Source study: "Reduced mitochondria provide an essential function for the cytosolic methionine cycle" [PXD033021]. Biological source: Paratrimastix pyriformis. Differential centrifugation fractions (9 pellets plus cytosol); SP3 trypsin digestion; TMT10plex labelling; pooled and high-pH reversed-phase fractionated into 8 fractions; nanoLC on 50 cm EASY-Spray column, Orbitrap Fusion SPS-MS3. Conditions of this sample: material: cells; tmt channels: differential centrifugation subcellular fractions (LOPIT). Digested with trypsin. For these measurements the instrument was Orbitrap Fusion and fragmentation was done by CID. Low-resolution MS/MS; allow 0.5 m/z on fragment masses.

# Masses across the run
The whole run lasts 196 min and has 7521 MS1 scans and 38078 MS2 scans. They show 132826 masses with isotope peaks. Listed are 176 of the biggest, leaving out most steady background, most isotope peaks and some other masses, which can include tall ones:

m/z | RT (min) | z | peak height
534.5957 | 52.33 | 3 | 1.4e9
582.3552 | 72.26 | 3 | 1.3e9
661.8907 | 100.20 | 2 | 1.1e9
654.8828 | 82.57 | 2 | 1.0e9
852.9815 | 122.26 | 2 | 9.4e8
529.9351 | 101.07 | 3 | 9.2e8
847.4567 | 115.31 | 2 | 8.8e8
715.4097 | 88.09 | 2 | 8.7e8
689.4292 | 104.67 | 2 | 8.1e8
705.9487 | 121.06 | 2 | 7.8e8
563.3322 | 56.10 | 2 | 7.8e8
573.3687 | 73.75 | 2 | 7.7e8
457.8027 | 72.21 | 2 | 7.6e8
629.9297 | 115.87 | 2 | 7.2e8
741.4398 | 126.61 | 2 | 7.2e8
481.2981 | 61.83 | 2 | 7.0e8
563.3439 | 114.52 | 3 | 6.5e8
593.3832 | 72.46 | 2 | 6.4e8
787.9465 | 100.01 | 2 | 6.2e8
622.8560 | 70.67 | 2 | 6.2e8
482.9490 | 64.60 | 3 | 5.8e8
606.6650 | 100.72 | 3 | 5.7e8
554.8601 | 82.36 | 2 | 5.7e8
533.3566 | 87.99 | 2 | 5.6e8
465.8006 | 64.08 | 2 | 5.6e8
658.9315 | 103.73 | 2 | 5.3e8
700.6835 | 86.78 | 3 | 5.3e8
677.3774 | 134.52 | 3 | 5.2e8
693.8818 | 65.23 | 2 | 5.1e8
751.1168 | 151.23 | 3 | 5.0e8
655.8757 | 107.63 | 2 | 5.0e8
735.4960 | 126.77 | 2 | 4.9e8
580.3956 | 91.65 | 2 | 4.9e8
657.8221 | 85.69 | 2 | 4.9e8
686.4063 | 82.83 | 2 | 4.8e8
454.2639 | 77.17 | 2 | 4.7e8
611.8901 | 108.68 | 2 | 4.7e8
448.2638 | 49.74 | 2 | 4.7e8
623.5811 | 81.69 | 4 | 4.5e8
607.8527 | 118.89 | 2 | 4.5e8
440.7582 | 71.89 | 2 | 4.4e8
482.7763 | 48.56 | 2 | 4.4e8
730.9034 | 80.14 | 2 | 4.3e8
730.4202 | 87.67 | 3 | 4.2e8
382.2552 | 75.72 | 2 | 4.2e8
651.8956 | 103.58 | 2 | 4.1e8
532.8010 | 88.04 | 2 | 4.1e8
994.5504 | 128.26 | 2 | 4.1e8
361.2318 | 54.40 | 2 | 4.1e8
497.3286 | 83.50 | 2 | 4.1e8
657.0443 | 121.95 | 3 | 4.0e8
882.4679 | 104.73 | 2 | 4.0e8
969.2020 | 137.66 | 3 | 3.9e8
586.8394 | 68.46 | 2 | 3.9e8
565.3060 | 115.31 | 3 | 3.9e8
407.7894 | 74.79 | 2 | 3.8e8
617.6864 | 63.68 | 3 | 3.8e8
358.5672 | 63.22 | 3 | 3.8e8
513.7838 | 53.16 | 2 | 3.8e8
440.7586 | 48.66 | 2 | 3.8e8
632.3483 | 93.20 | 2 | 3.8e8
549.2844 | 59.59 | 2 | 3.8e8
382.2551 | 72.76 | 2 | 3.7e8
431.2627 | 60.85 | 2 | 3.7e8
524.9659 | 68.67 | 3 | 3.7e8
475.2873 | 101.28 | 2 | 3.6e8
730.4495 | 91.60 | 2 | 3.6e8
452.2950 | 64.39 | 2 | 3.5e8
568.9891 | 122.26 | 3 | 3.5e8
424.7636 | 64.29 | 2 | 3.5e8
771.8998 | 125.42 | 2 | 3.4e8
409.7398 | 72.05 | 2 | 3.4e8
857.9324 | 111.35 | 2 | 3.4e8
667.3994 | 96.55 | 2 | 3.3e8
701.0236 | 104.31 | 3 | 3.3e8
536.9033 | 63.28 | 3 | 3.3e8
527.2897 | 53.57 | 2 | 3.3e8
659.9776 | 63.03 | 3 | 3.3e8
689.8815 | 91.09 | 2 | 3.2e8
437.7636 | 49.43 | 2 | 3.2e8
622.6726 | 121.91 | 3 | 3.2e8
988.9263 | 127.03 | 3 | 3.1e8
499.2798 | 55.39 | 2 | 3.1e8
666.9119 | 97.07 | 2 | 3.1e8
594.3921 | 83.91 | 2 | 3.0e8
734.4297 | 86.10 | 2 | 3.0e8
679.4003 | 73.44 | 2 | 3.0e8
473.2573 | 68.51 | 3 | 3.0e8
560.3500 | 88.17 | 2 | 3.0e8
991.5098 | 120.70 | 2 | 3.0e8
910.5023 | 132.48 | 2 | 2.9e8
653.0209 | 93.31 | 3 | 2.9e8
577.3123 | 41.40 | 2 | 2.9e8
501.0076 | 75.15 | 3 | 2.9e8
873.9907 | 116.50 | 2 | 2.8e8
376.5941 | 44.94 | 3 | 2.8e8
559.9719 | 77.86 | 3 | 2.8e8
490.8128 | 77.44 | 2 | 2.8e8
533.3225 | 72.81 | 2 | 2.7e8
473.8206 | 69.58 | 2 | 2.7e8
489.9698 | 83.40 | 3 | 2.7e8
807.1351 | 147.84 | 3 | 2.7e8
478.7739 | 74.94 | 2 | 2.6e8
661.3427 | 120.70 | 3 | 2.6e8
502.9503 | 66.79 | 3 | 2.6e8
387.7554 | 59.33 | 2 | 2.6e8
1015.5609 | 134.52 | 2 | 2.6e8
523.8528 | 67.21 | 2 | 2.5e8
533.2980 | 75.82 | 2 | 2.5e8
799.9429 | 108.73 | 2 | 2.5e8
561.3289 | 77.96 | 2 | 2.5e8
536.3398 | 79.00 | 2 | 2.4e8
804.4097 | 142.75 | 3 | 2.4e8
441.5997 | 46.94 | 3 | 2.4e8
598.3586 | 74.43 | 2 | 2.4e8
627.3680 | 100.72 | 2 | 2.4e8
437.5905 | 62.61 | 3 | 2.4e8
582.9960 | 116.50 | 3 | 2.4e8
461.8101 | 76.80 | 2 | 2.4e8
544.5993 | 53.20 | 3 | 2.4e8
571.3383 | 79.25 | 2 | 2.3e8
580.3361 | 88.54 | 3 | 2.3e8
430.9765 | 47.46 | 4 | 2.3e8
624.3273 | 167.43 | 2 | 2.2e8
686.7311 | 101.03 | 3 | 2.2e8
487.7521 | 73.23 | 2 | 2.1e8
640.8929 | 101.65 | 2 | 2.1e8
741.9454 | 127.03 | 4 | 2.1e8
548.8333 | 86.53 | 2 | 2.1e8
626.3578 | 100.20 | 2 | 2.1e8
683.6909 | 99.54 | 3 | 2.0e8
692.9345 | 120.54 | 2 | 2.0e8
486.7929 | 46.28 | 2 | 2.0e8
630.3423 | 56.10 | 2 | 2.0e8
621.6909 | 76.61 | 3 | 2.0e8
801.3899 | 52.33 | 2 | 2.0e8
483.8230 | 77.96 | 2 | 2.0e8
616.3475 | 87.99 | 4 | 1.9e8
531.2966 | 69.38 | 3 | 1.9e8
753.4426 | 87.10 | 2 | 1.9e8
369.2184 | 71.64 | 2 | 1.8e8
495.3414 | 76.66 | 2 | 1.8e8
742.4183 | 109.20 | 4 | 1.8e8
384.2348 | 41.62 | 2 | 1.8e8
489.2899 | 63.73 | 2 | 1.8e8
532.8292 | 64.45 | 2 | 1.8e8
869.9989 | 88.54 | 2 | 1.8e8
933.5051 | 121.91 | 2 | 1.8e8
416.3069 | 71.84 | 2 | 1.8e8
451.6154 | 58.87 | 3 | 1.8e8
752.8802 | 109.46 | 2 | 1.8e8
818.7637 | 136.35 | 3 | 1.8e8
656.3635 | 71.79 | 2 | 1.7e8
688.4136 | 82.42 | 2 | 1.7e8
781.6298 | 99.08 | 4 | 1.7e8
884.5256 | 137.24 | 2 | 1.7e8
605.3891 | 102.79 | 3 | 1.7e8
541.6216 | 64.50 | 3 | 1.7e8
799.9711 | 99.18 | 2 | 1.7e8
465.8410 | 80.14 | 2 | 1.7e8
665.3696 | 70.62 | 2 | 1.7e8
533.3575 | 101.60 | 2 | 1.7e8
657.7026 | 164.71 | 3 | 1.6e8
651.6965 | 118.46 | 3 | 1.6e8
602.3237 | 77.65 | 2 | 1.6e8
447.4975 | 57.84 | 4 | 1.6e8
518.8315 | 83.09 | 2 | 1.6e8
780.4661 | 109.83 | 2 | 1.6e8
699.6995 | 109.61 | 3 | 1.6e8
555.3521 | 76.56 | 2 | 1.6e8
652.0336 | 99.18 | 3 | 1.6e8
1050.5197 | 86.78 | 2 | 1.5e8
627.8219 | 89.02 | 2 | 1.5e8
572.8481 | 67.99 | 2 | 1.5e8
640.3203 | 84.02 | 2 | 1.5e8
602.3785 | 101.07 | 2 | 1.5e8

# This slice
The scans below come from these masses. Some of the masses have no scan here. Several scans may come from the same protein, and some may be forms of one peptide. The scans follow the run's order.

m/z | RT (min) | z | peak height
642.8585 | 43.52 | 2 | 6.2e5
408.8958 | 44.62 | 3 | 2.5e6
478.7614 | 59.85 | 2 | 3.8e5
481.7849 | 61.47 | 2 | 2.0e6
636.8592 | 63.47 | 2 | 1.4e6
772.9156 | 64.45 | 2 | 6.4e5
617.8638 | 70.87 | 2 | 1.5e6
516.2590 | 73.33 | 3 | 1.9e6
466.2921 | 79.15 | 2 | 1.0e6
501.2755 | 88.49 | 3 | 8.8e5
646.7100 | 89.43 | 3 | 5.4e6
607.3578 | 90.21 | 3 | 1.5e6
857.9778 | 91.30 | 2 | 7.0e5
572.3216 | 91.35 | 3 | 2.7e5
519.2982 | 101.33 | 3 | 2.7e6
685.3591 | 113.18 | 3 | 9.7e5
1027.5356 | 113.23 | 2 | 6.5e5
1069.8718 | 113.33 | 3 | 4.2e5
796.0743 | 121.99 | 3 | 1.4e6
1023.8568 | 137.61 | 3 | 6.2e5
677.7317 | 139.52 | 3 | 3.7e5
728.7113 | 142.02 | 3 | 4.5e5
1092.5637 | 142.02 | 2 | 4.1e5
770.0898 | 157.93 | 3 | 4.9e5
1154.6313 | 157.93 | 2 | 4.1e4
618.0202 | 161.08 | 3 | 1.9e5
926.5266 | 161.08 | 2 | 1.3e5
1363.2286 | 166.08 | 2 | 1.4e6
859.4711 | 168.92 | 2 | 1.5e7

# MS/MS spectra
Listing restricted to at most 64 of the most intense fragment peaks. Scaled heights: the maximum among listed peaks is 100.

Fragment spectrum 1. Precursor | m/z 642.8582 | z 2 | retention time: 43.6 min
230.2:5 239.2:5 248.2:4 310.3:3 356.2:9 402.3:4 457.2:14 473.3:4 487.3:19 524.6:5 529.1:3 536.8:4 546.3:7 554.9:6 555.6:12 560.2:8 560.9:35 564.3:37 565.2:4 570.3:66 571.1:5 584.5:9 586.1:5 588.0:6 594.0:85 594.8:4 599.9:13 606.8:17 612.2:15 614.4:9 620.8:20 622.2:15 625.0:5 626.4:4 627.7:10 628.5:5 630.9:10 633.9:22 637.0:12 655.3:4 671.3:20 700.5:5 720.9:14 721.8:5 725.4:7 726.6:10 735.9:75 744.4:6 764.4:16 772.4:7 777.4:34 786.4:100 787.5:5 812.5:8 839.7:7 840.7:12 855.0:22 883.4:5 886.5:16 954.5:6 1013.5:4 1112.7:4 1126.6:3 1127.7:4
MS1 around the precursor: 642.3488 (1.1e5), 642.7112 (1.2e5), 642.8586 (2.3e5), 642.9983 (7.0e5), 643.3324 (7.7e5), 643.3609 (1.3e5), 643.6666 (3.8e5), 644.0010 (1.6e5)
Fragment annotation: 356.2 = y(3)-NH3, 402.3 = b(2), 473.3 = b(3), 560.2 = b(4), 633.9 = prec-H2O^2, 725.4 = y(7), 726.6 = b(6)-H2O, 744.4 = b(6), 812.5 = y(8), 883.4 = y(9), 954.5 = y(10), 1013.5 = b(9)
First choice: (tmt)-TAASPSPATPR
Confidence in the match: fairly confident
From: Nuclear pore complex protein (PAPYR_4394, A0ABQ8UPK1)

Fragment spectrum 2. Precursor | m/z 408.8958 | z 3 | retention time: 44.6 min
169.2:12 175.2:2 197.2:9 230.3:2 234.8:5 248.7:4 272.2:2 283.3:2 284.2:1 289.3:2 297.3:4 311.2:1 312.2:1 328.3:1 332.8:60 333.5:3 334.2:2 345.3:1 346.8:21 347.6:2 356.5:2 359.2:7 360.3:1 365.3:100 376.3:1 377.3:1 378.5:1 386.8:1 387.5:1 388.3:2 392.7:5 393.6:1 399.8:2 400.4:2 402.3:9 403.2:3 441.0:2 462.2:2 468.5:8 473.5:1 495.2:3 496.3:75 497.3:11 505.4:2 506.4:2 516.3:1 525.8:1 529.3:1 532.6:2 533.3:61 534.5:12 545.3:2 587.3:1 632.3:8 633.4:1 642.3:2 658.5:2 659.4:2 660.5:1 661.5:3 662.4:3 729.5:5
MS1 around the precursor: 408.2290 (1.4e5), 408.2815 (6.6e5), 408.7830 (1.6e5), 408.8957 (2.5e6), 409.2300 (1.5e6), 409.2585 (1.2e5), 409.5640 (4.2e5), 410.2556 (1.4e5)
Fragment annotation: none made
First choice: none found

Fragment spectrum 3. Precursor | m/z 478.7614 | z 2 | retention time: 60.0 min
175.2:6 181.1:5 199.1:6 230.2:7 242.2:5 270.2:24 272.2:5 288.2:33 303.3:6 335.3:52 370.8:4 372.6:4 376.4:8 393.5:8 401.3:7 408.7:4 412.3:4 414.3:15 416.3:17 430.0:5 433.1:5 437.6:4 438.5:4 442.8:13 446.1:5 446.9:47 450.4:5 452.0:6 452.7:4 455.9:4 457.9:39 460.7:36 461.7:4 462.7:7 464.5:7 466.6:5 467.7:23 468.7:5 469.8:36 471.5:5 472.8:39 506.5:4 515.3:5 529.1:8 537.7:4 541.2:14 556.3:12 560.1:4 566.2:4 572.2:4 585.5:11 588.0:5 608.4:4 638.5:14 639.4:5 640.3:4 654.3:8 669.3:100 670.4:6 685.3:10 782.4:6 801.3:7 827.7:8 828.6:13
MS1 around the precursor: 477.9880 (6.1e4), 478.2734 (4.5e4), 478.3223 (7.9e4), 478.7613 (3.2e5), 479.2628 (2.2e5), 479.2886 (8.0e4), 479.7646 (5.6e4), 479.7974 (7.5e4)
Fragment annotation: 175.2 = y(1), 199.1 = b(2)-H2O, 270.2 = b(3)-H2O, 288.2 = b(3), 303.3 = y(2), 335.3 = y(6)^2, 414.3 = y(8)^2, 416.3 = y(3), 469.8 = prec-H2O^2, 515.3 = y(4), 541.2 = b(6), 654.3 = b(7), 669.3 = y(6), 670.4 = y(6) 13C, 782.4 = b(8), 827.7 = y(8)
First choice: (ac)-SSAPGVIQR
Confidence in the match: confident
From: GTP cyclohydrolase 1 type 2 (PAPYR_2829, A0ABQ8UP69)

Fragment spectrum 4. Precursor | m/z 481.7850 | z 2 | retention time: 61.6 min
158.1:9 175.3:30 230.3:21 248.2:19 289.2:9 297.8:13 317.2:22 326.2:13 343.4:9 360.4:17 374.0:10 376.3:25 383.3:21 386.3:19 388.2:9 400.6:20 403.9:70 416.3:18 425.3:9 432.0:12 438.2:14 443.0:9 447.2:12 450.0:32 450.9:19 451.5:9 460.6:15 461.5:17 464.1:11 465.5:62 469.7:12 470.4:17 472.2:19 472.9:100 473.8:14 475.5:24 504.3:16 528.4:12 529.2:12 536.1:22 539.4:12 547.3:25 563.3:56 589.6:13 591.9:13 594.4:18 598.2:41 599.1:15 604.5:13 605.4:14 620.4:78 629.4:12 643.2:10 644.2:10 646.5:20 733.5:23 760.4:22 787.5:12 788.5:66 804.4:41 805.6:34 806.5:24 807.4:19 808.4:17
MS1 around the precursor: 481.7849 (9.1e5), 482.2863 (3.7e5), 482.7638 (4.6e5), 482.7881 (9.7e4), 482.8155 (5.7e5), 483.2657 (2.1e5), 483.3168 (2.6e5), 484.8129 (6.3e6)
Fragment annotation: 158.1 = y(1)-NH3, 175.3 = y(1), 289.2 = a(1), 317.2 = b(1), 326.2 = y(3)-NH3, 343.4 = y(3), 388.2 = a(2), 416.3 = b(2), 472.9 = prec-H2O^2, 547.3 = y(5), 563.3 = b(3), 620.4 = b(4), 646.5 = y(6), 788.5 = b(6)
First choice: (tmt)-SVFGPAR
Confidence in the match: fairly confident
From: Nuclear pore complex protein (PAPYR_4394, A0ABQ8UPK1)

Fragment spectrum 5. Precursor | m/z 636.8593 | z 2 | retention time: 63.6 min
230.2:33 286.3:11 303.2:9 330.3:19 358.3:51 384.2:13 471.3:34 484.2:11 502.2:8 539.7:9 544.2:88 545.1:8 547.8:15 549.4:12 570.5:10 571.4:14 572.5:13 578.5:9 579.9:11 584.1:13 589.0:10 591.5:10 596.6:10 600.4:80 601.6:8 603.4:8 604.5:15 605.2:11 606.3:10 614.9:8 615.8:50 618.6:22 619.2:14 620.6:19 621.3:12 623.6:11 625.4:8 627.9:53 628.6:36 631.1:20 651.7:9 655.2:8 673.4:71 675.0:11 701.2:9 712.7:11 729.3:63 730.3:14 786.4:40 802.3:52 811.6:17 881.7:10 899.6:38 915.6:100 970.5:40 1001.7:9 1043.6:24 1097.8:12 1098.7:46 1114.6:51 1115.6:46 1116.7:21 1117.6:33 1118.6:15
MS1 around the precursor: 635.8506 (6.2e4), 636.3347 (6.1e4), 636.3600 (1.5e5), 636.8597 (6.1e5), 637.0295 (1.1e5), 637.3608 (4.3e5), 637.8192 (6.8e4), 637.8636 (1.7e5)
Fragment annotation: 303.2 = y(2), 330.3 = a(1), 358.3 = b(1), 471.3 = b(2), 544.2 = y(5), 545.1 = y(5) 13C, 600.4 = b(3), 627.9 = prec-H2O^2, 655.2 = y(6)-H2O, 673.4 = y(6), 729.3 = b(4), 730.3 = b(4) 13C, 786.4 = b(5), 802.3 = y(7), 899.6 = b(6), 915.6 = y(8), 970.5 = b(7), 1098.7 = b(8)
First choice: (tmt)-QLEEGLAQR
Confidence in the match: confident
From: Nuclear pore complex protein (PAPYR_4394, A0ABQ8UPK1)

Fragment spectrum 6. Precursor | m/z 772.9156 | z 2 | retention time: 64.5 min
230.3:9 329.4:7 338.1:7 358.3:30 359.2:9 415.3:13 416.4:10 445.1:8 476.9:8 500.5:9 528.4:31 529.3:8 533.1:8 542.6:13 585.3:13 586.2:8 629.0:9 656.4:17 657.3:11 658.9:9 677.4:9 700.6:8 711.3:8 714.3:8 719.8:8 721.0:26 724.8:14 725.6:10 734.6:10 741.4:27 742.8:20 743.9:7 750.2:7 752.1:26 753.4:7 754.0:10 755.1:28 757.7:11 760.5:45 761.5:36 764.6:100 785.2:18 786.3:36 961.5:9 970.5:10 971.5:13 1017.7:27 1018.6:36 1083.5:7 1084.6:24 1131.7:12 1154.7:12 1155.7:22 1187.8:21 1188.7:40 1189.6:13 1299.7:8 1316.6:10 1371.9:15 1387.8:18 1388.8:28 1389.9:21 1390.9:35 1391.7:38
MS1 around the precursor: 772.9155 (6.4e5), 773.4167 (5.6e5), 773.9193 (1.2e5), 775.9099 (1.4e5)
Fragment annotation: 358.3 = b(1), 359.2 = b(1) 13C, 415.3 = b(2), 500.5 = a(3), 528.4 = b(3), 529.3 = b(3) 13C, 585.3 = b(4), 656.4 = b(5), 760.5 = y(7), 970.5 = b(8), 1017.7 = y(10), 1083.5 = b(9), 1154.7 = b(10), 1187.8 = y(12)
First choice: (tmt)-QGLGAEGQLASER
Confidence in the match: confident
From: SET and MYND domain-containing protein (PAPYR_5895, A0ABQ8UGG0)

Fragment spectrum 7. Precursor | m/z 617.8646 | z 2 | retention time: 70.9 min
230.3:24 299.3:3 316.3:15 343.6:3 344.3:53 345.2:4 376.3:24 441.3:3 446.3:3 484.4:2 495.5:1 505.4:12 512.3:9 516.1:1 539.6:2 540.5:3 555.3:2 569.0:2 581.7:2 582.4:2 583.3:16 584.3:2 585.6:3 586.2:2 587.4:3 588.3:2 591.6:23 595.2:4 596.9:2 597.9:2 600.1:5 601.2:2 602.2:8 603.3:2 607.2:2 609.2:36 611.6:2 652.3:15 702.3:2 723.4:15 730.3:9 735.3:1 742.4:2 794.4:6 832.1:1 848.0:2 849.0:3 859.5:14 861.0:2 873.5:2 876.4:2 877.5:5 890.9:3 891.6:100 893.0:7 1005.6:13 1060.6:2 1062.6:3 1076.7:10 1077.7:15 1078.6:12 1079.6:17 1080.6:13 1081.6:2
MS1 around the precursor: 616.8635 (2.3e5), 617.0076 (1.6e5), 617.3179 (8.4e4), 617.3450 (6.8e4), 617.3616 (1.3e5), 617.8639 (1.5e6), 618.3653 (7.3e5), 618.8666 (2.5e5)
Fragment annotation: 316.3 = a(1), 344.3 = b(1), 376.3 = y(1), 441.3 = b(2), 446.3 = y(6)^2, 484.4 = a(3), 505.4 = y(2), 512.3 = b(3), 583.3 = b(4), 584.3 = b(4) 13C, 609.2 = prec-H2O^2, 652.3 = y(3), 723.4 = y(4), 730.3 = b(5), 794.4 = y(5), 859.5 = b(6), 873.5 = y(6)-H2O, 891.6 = y(6)
First choice: (tmt)-NPAAFEK(tmt)
Confidence in the match: confident
From: Transcription factor CPP (PAPYR_2690, A0ABQ8UT18)

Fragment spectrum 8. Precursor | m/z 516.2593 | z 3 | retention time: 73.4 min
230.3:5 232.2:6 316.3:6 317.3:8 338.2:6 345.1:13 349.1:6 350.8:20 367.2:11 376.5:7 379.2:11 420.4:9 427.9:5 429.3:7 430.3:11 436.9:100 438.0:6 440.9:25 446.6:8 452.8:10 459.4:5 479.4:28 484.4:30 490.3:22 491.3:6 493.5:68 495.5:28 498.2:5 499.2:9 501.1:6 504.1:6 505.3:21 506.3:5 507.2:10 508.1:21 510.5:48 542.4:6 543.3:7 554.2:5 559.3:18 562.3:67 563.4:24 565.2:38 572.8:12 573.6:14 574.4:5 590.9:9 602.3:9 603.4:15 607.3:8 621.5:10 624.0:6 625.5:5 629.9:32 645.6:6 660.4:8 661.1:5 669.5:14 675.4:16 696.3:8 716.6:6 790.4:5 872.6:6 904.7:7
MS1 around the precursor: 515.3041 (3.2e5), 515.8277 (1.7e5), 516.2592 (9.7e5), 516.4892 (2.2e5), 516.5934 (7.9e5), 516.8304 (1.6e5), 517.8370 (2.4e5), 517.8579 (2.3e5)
Fragment annotation: 232.2 = y(2), 338.2 = y(6)^2, 345.1 = y(3), 350.8 = b(4)^2, 367.2 = b(1), 379.2 = b(5)^2, 436.9 = b(6)^2, 484.4 = b(7)-H2O^2, 493.5 = b(7)^2, 505.3 = y(4), 506.3 = y(4) 13C, 510.5 = prec-H2O^3, 543.3 = a(3), 562.3 = y(5), 563.4 = y(5) 13C, 590.9 = y(11)^2, 675.4 = y(6), 790.4 = y(7), 872.6 = b(6)
First choice: (tmt)-HFGEGDLGC(cam)IGR
Confidence in the match: confident
From: GTP cyclohydrolase 1 type 2 (PAPYR_2829, A0ABQ8UP69)

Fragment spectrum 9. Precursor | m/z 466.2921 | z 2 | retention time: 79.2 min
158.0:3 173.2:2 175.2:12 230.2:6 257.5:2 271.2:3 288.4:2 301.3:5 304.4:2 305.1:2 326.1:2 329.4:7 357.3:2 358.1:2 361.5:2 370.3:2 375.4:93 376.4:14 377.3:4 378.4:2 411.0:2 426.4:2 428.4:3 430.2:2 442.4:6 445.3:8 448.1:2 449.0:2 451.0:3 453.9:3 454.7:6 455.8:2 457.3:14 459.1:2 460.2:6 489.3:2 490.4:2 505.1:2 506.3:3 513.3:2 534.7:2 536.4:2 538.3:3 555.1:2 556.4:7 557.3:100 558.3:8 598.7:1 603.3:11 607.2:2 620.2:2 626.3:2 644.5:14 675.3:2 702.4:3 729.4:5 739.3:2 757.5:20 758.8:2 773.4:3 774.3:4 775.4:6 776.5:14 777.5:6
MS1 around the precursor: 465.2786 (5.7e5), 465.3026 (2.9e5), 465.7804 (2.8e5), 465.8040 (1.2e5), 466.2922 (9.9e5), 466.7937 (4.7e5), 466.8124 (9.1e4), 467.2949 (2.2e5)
Fragment annotation: none made
First choice: no reliable match

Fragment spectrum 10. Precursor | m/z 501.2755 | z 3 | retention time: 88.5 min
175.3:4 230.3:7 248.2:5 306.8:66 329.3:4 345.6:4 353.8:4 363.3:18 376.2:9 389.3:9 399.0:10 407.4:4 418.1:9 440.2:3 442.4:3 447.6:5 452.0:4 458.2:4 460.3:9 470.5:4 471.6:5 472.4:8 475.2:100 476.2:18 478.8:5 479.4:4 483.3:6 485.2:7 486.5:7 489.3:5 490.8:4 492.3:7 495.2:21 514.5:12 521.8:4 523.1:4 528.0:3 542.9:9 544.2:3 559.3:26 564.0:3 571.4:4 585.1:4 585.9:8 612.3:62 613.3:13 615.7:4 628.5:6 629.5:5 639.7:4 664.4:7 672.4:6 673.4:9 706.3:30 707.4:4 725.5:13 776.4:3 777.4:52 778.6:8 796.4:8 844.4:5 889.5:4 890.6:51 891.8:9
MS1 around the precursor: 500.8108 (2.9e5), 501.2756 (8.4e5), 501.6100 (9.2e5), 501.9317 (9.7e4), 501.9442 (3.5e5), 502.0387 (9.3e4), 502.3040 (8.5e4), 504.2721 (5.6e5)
Fragment annotation: 306.8 = y(5)^2, 363.3 = y(6)^2, 389.3 = b(5)^2, 399.0 = y(7)^2, 418.1 = y(3), 460.3 = b(2), 472.4 = y(8)^2, 475.2 = y(4), 476.2 = y(4) 13C, 495.2 = prec-H2O^3, 514.5 = b(7)^2, 521.8 = y(9)^2, 542.9 = b(8)^2, 559.3 = b(3), 571.4 = b(9)^2, 612.3 = y(5), 613.3 = y(5) 13C, 664.4 = b(10)^2, 706.3 = b(4), 707.4 = b(4) 13C, 725.5 = y(6), 777.4 = b(5), 778.6 = b(5) 13C, 796.4 = y(7), 890.6 = b(6), 891.8 = b(6) 13C
First choice: (tmt)-TEVFALHGGWR
Confidence in the match: confident
From: Nuclear pore complex protein (PAPYR_4394, A0ABQ8UPK1)

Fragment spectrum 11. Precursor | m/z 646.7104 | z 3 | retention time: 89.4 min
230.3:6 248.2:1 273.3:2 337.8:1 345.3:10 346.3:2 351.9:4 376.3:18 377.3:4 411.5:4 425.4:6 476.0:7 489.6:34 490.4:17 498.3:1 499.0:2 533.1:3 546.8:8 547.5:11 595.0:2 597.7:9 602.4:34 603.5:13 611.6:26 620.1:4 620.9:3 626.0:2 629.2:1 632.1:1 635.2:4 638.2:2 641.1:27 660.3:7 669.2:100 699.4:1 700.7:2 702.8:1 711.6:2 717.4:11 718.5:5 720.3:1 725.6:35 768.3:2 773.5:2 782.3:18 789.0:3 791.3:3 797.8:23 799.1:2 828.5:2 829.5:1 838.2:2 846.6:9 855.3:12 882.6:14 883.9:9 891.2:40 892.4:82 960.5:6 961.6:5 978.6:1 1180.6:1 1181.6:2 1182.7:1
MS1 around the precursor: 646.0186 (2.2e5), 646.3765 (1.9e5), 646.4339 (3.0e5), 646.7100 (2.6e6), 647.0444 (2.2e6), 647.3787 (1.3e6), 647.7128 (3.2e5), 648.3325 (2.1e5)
Fragment annotation: 345.3 = b(1), 351.9 = b(2)^2, 376.3 = y(1), 377.3 = y(1) 13C, 425.4 = b(3)^2, 489.6 = y(2), 546.8 = b(5)^2, 602.4 = y(3), 603.5 = y(3) 13C, 611.6 = b(6)^2, 641.1 = prec-H2O^3, 669.2 = b(7)^2, 717.4 = y(4), 718.5 = y(4) 13C, 725.6 = b(8)^2, 782.3 = b(9)^2, 797.8 = y(9)^2, 846.6 = y(5)
First choice: (tmt)-DK(tmt)FENEDLIK(tmt)
Confidence in the match: confident
From: Coiled-coil protein (PAPYR_6989, A0ABQ8UDZ8)

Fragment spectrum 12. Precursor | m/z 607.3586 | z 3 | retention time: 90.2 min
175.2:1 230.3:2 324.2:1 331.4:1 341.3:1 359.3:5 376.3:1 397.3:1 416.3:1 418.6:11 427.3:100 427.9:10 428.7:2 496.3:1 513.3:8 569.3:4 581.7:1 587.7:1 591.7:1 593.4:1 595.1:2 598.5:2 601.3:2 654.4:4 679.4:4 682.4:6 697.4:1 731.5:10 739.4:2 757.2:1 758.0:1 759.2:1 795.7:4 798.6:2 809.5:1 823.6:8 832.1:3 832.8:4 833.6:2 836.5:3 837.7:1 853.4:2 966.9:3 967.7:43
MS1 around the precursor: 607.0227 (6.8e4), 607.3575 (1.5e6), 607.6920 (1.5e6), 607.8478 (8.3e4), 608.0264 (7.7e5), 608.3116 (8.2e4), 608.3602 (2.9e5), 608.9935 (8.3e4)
Fragment annotation: 359.3 = b(1), 427.3 = y(7)^2, 569.3 = b(3), 682.4 = b(4), 731.5 = y(13)^2, 795.7 = b(5), 823.6 = b(13)^2, 836.5 = y(7)-NH3, 853.4 = y(7), 967.7 = b(7)
First choice: (tmt)-EPLLLGDPSRPIQR
Confidence in the match: confident
From: GTP cyclohydrolase 1 type 2 (PAPYR_2829, A0ABQ8UP69)

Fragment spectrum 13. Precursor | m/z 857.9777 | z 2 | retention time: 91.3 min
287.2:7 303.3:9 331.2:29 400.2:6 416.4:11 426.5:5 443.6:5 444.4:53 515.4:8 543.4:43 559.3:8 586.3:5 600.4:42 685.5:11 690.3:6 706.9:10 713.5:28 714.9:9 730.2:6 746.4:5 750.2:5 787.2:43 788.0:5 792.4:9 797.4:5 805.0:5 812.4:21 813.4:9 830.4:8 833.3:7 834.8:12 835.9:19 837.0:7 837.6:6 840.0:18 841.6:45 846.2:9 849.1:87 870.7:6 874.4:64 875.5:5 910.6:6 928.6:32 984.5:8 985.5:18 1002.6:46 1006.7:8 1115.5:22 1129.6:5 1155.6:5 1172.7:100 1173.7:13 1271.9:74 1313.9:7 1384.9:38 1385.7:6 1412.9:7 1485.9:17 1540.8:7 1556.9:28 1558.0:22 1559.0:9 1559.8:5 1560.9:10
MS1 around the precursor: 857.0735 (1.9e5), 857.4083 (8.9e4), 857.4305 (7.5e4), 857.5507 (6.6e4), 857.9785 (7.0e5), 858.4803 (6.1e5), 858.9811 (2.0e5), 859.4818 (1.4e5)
Fragment annotation: 303.3 = a(1) or y(3), 331.2 = b(1), 416.4 = a(2), 444.4 = b(2), 515.4 = a(3), 543.4 = b(3), 600.4 = b(4), 685.5 = a(5), 690.3 = y(6), 713.5 = b(5), 787.2 = y(7), 841.6 = b(6), 849.1 = prec-H2O^2, 874.4 = y(8), 875.5 = y(8) 13C, 910.6 = b(7)-H2O, 928.6 = b(7), 984.5 = y(9)-H2O, 985.5 = y(9)-NH3, 1002.6 = y(9), 1115.5 = y(10), 1155.6 = y(11)-NH3, 1172.7 = y(11), 1173.7 = y(11) 13C, 1271.9 = y(12), 1313.9 = b(10), 1384.9 = y(13), 1385.7 = y(13) 13C, 1412.9 = b(11), 1540.8 = b(13)
First choice: (tmt)-TIVGLQSPC(cam)QVAGR
Confidence in the match: confident
From: CUB domain-containing protein (PAPYR_7370, A0ABQ8UIV4)

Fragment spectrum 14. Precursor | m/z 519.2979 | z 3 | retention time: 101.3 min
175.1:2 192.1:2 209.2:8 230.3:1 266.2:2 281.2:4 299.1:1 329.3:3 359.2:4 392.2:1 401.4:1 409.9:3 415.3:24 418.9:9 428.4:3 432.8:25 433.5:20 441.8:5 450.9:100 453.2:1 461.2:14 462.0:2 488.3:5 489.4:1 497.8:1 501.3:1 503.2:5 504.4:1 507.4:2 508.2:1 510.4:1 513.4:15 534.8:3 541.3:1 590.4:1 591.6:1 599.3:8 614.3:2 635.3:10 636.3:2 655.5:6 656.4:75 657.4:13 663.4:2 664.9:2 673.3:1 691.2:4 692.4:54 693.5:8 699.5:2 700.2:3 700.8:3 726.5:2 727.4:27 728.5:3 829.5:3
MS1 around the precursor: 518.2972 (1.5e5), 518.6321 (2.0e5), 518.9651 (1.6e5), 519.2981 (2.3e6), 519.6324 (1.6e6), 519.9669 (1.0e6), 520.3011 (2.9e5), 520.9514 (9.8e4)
Fragment annotation: 329.3 = b(1), 359.2 = y(3), 415.3 = y(7)^2, 428.4 = b(2), 432.8 = b(6)^2, 441.8 = y(8)-H2O^2, 450.9 = y(8)^2, 461.2 = b(7)^2, 488.3 = y(4), 489.4 = y(4) 13C, 534.8 = b(8)^2, 599.3 = b(9)^2, 635.3 = y(5), 636.3 = y(5) 13C, 656.4 = b(4), 657.4 = b(4) 13C, 692.4 = y(6), 693.5 = y(6) 13C, 699.5 = a(5), 727.4 = b(5), 728.5 = b(5) 13C, 829.5 = y(7)
First choice: (tmt)-VVIDAHGFELAR
Confidence in the match: confident
From: Carboxylic ester hydrolase (PAPYR_3443, A0ABQ8UQT9)

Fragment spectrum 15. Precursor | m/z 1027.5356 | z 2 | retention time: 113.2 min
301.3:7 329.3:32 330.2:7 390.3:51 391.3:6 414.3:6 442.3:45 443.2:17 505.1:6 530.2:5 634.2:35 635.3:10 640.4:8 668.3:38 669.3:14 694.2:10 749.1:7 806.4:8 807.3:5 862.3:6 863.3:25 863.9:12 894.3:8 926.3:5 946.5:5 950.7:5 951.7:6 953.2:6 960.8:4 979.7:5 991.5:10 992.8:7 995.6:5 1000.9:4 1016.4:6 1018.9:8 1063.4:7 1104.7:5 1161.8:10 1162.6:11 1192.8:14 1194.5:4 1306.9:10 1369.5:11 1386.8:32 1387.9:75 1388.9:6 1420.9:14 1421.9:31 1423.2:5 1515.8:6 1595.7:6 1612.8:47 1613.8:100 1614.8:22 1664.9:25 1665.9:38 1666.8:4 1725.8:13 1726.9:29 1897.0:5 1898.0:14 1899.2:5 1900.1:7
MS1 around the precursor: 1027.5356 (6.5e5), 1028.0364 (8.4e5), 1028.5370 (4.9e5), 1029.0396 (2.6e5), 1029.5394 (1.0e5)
Fragment annotation: 301.3 = a(1), 329.3 = b(1), 390.3 = y(4), 391.3 = y(4) 13C, 414.3 = a(2), 442.3 = b(2), 443.2 = b(2) 13C, 505.1 = y(5), 634.2 = y(6), 635.3 = y(6) 13C, 640.4 = a(4), 668.3 = b(4), 669.3 = b(4) 13C, 694.2 = y(13)^2, 862.3 = y(8), 863.3 = y(16)^2, 950.7 = b(7), 991.5 = y(9), 1018.9 = prec-H2O^2, 1104.7 = y(10), 1161.8 = y(11), 1192.8 = b(9), 1386.8 = y(13), 1420.9 = b(11), 1515.8 = y(14), 1595.7 = y(15)-NH3, 1612.8 = y(15), 1664.9 = b(13), 1725.8 = y(16)
First choice: (tmt)-VLPEPQGIELDEDGSAR
Confidence in the match: confident
From: Nuclear pore complex protein (PAPYR_4394, A0ABQ8UPK1)

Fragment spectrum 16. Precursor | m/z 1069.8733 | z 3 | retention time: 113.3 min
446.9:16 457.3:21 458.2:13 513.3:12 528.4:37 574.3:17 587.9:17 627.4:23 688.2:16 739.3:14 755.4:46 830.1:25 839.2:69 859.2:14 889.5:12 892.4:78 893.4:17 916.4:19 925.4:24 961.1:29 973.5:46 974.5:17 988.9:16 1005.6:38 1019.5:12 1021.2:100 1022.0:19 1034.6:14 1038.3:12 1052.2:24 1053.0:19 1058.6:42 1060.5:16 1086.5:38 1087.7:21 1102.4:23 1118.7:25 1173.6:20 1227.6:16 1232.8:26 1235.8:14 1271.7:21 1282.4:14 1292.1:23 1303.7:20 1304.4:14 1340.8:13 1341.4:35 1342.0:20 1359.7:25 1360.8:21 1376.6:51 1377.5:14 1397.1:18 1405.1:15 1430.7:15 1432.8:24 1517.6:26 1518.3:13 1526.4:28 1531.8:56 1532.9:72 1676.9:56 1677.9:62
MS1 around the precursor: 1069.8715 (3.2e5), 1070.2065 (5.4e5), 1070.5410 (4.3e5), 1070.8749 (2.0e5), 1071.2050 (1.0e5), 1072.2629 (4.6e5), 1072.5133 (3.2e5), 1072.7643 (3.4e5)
Fragment annotation: 446.9 = y(8)^2, 457.3 = y(4), 528.4 = y(5), 574.3 = b(4), 627.4 = y(6), 688.2 = b(6), 755.4 = y(7), 839.2 = y(15)^2, 889.5 = y(16)^2, 892.4 = y(8), 893.4 = y(8) 13C, 916.4 = b(10), 925.4 = y(17)^2, 973.5 = b(11), 974.5 = b(11) 13C, 1005.6 = y(9), 1086.5 = b(12), 1102.4 = b(23)^2, 1118.7 = y(10), 1173.6 = b(13), 1232.8 = y(11), 1303.7 = y(12), 1340.8 = b(27)^2, 1359.7 = b(15), 1360.8 = b(15) 13C, 1376.6 = b(28)^2, 1397.1 = y(30)^2, 1405.1 = b(29)^2, 1430.7 = b(16), 1432.8 = y(13), 1517.6 = b(31)^2, 1531.8 = b(17), 1676.9 = y(15), 1677.9 = y(15) 13C
First choice: (tmt)-DATGGGGGGGGISGEATPFEANLLHQVAGPQR
Confidence in the match: confident
From: Nuclear pore complex protein (PAPYR_4394, A0ABQ8UPK1)

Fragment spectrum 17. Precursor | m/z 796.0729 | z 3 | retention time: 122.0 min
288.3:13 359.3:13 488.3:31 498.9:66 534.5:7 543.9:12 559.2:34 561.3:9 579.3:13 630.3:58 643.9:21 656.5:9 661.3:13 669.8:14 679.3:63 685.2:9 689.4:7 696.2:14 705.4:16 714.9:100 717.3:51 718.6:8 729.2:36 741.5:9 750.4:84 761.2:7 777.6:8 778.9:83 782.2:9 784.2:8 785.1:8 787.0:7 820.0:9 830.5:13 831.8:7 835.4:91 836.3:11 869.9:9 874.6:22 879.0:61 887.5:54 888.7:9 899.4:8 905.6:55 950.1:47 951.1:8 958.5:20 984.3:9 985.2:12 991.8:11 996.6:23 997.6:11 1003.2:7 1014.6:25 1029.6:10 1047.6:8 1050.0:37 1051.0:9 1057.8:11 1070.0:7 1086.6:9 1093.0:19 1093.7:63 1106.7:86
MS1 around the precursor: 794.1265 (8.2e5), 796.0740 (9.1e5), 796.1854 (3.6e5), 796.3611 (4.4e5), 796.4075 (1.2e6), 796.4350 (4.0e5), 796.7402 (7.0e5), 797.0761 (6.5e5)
Fragment annotation: 288.3 = y(2), 359.3 = y(3) or b(1), 488.3 = y(4), 559.2 = y(5), 630.3 = y(6), 679.3 = b(11)^2, 714.9 = b(12)^2, 717.3 = y(7), 741.5 = b(13)-H2O^2, 750.4 = b(13)^2, 778.9 = b(14)^2, 830.5 = y(8), 835.4 = b(15)^2, 869.9 = b(16)-H2O^2, 879.0 = b(16)^2, 887.5 = y(9), 888.7 = y(9) 13C, 905.6 = b(17)-H2O^2, 950.1 = b(18)^2, 958.5 = y(10), 1014.6 = y(21)^2 or b(19)^2, 1029.6 = y(11), 1050.0 = b(20)^2, 1086.6 = b(8), 1106.7 = b(21)^2
First choice: (tmt)-EQAQAEAEAEAAAGLSAAEAIR
Confidence in the match: confident
From: SET and MYND domain-containing protein (PAPYR_5895, A0ABQ8UGG0)

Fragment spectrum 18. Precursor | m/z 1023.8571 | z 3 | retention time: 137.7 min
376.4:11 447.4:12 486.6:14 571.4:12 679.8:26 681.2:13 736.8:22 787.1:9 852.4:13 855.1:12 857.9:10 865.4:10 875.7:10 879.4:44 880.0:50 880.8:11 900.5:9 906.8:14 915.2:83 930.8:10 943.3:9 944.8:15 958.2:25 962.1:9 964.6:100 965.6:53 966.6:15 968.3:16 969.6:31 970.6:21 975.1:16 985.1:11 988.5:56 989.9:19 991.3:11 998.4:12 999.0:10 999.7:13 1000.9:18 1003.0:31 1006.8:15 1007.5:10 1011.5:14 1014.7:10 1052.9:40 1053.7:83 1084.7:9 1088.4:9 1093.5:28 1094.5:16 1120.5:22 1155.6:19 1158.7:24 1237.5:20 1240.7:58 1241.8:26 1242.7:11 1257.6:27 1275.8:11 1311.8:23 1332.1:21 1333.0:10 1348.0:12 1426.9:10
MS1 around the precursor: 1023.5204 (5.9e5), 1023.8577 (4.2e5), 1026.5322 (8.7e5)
Fragment annotation: none made
First choice: no peptide assigned

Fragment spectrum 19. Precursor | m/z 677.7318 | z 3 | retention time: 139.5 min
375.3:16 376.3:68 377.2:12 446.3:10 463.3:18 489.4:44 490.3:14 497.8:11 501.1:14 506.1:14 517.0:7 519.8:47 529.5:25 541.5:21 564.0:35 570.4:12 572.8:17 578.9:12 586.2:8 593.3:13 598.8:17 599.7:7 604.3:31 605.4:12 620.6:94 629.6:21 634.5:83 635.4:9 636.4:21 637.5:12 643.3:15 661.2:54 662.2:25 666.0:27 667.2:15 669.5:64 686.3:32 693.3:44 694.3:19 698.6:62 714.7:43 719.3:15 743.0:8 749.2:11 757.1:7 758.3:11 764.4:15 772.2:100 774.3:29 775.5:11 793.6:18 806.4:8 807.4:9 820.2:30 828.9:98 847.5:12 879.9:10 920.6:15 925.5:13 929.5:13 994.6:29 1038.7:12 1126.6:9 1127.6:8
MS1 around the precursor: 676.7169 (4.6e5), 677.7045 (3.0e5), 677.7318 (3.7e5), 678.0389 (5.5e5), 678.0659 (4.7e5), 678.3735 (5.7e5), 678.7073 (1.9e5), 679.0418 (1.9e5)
Fragment annotation: 375.3 = y(3), 446.3 = y(4), 529.5 = b(9)^2, 564.0 = b(10)-H2O^2, 572.8 = b(10)^2, 586.2 = y(6)-H2O, 604.3 = y(6), 605.4 = y(6) 13C, 620.6 = b(11)-H2O^2, 629.6 = b(11)^2, 643.3 = y(7)-H2O, 661.2 = y(7), 662.2 = y(7) 13C, 669.5 = b(5), 686.3 = b(12)^2, 714.7 = b(13)^2, 743.0 = b(14)^2, 774.3 = y(8), 775.5 = y(8) 13C, 793.6 = b(15)^2, 828.9 = b(16)^2, 929.5 = b(7)
First choice: (tmt)-ALALAPYAGSLLGGTATVR
Confidence in the match: fairly confident
From: Nuclear pore complex protein (PAPYR_4394, A0ABQ8UPK1)

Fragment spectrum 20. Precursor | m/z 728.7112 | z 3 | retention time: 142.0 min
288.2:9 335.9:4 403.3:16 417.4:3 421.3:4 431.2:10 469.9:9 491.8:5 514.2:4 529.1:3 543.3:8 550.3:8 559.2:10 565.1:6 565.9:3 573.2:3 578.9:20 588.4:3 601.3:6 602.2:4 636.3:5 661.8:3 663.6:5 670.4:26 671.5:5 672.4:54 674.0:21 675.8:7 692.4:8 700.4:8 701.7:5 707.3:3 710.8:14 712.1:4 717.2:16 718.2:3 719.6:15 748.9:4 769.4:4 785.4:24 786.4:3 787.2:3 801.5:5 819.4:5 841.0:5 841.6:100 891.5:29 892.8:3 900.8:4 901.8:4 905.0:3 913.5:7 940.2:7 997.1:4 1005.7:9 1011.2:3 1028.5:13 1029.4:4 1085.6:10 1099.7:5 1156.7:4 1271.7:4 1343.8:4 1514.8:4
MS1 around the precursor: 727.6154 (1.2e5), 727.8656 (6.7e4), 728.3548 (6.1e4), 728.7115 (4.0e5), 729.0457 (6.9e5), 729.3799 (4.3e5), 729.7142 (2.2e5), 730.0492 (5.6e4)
Fragment annotation: 288.2 = y(2), 335.9 = y(6)^2, 403.3 = y(3), 469.9 = b(6)^2, 550.3 = y(10)^2, 573.2 = y(5), 578.9 = b(8)^2, 636.3 = b(9)^2, 670.4 = y(6), 671.5 = y(6) 13C, 672.4 = y(12)^2, 748.9 = b(11)-H2O^2, 785.4 = y(7), 786.4 = y(7) 13C, 801.5 = y(14)-H2O^2, 841.6 = b(13)^2 or b(5), 891.5 = b(14)^2, 913.5 = y(8), 1005.7 = b(16)^2, 1028.5 = y(9), 1029.4 = y(9) 13C, 1085.6 = b(7), 1099.7 = y(10), 1156.7 = b(8), 1271.7 = b(9), 1514.8 = b(11)
First choice: (tmt)-SFTYLPFADQDPAVDIR
Confidence in the match: confident
From: TmcB/TmcC TPR repeats domain-containing protein (PAPYR_6521, A0ABQ8UM52)

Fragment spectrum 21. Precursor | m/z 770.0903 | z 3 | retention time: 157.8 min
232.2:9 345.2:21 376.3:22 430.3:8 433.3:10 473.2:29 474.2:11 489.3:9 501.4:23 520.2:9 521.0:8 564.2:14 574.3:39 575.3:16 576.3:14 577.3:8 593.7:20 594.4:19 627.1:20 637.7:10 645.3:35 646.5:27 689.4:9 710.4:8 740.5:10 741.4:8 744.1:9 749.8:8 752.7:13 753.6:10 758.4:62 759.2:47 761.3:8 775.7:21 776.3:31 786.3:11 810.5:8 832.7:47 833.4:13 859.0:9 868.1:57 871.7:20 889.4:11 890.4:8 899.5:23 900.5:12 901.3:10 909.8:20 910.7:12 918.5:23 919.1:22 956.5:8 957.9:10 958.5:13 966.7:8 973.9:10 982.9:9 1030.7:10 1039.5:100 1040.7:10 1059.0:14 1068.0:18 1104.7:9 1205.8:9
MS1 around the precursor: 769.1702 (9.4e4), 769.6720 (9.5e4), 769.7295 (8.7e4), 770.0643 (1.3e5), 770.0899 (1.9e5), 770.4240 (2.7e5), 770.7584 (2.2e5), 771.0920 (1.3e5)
Fragment annotation: 232.2 = y(2), 345.2 = y(3), 430.3 = b(2), 473.2 = y(4), 474.2 = y(4) 13C, 501.4 = b(3), 574.3 = y(5), 575.3 = y(5) 13C, 645.3 = y(6), 710.4 = b(12)^2, 740.5 = y(7)-H2O, 758.4 = y(7), 776.3 = b(13)^2, 832.7 = b(14)^2, 859.0 = b(15)-H2O^2, 868.1 = b(15)^2, 889.4 = y(8), 899.5 = b(7), 900.5 = b(7) 13C, 918.5 = b(16)^2, 956.5 = b(8), 1039.5 = b(18)^2, 1104.7 = y(10)
First choice: (tmt)-LSAPSTLGTFSQMLATQLGR
Confidence in the match: confident
From: GTP cyclohydrolase 1 type 2 (PAPYR_2829, A0ABQ8UP69)

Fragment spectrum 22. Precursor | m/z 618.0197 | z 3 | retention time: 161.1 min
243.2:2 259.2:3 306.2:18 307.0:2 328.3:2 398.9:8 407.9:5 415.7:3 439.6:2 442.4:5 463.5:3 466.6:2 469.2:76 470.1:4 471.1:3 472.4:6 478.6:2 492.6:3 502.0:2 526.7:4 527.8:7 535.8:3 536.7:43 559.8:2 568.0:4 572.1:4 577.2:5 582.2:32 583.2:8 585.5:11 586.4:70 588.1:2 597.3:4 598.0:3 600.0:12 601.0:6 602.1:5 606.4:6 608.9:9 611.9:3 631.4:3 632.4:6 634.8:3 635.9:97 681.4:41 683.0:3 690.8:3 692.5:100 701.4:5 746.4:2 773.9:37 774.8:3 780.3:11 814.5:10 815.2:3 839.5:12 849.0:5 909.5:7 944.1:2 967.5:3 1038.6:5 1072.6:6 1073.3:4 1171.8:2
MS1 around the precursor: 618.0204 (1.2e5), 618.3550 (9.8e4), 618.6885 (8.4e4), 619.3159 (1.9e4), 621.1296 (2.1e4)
Fragment annotation: 306.2 = y(2), 442.4 = b(2), 469.2 = y(3), 470.1 = y(3) 13C, 472.4 = b(7)^2, 536.7 = b(8)^2, 582.2 = y(4), 583.2 = y(4) 13C, 586.4 = b(9)^2, 635.9 = b(10)^2, 681.4 = y(5), 692.5 = b(11)^2, 701.4 = b(5), 773.9 = b(12)^2, 780.3 = y(6), 814.5 = b(6), 839.5 = b(13)^2, 909.5 = y(7), 1038.6 = y(8), 1072.6 = b(8), 1171.8 = b(9)
First choice: (tmt)-LVTGTLEEVVLYMR
Confidence in the match: confident
From: Nuclear pore complex protein (PAPYR_4394, A0ABQ8UPK1)

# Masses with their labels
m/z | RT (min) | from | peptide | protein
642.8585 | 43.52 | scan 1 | (tmt)-TAASPSPATPR | Nuclear pore complex protein (A0ABQ8UPK1)
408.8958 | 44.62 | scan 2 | unknown | -
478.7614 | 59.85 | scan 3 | (ac)-SSAPGVIQR | GTP cyclohydrolase 1 type 2 (A0ABQ8UP69)
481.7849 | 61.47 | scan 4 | (tmt)-SVFGPAR | Nuclear pore complex protein (A0ABQ8UPK1)
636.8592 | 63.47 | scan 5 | (tmt)-QLEEGLAQR | Nuclear pore complex protein (A0ABQ8UPK1)
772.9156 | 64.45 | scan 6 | (tmt)-QGLGAEGQLASER | SET and MYND domain-containing protein (A0ABQ8UGG0)
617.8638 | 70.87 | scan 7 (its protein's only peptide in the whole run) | (tmt)-NPAAFEK(tmt) | Transcription factor CPP (A0ABQ8UT18) (rests on one peptide)
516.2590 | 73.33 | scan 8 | (tmt)-HFGEGDLGC(cam)IGR | GTP cyclohydrolase 1 type 2 (A0ABQ8UP69)
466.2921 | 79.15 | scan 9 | unknown | -
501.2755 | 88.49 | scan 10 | (tmt)-TEVFALHGGWR | Nuclear pore complex protein (A0ABQ8UPK1)
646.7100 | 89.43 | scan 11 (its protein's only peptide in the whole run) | (tmt)-DK(tmt)FENEDLIK(tmt) | Coiled-coil protein (A0ABQ8UDZ8) (rests on one peptide)
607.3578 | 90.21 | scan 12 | (tmt)-EPLLLGDPSRPIQR | GTP cyclohydrolase 1 type 2 (A0ABQ8UP69)
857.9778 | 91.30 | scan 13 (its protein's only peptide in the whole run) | (tmt)-TIVGLQSPC(cam)QVAGR | CUB domain-containing protein (A0ABQ8UIV4) (rests on one peptide)
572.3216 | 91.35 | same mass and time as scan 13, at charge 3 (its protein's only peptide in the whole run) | (tmt)-TIVGLQSPC(cam)QVAGR | CUB domain-containing protein (A0ABQ8UIV4) (rests on one peptide)
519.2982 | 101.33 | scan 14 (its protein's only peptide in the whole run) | (tmt)-VVIDAHGFELAR | Carboxylic ester hydrolase (A0ABQ8UQT9) (rests on one peptide)
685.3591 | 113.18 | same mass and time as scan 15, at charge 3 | (tmt)-VLPEPQGIELDEDGSAR | Nuclear pore complex protein (A0ABQ8UPK1)
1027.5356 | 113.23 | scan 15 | (tmt)-VLPEPQGIELDEDGSAR | Nuclear pore complex protein (A0ABQ8UPK1)
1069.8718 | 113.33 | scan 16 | (tmt)-DATGGGGGGGGISGEATPFEANLLHQVAGPQR | Nuclear pore complex protein (A0ABQ8UPK1)
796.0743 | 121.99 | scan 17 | (tmt)-EQAQAEAEAEAAAGLSAAEAIR | SET and MYND domain-containing protein (A0ABQ8UGG0)
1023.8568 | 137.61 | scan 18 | unknown | -
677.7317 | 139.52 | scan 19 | (tmt)-ALALAPYAGSLLGGTATVR | Nuclear pore complex protein (A0ABQ8UPK1)
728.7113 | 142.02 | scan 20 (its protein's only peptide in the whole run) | (tmt)-SFTYLPFADQDPAVDIR | TmcB/TmcC TPR repeats domain-containing protein (A0ABQ8UM52) (rests on one peptide)
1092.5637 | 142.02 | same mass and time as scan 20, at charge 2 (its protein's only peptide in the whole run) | (tmt)-SFTYLPFADQDPAVDIR | TmcB/TmcC TPR repeats domain-containing protein (A0ABQ8UM52) (rests on one peptide)
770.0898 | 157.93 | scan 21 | (tmt)-LSAPSTLGTFSQMLATQLGR | GTP cyclohydrolase 1 type 2 (A0ABQ8UP69)
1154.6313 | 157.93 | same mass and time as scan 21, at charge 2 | (tmt)-LSAPSTLGTFSQMLATQLGR | GTP cyclohydrolase 1 type 2 (A0ABQ8UP69)
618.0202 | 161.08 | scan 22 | (tmt)-LVTGTLEEVVLYMR | Nuclear pore complex protein (A0ABQ8UPK1)
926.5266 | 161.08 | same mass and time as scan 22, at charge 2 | (tmt)-LVTGTLEEVVLYMR | Nuclear pore complex protein (A0ABQ8UPK1)
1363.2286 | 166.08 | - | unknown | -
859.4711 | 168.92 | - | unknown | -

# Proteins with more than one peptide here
- Scans 1, 4, 5, 10, 15, 16, 19 and 22: 8 peptides of Nuclear pore complex protein (PAPYR_4394, A0ABQ8UPK1). These scans cover residues 902-912, 1020-1051, 1367-1375, 1739-1749, 1852-1858, 1932-1948, 2414-2432 and 2820-2833 of its 3324 residues.
- Scans 3, 8, 12 and 21: 4 peptides of GTP cyclohydrolase 1 type 2 (PAPYR_2829, A0ABQ8UP69). These scans cover residues 2-10 and 130-175 of its 255 residues.
- Scans 6 and 17: 2 peptides of SET and MYND domain-containing protein (PAPYR_5895, A0ABQ8UGG0). These scans cover residues 1006-1027 and 1818-1830 of its 1940 residues.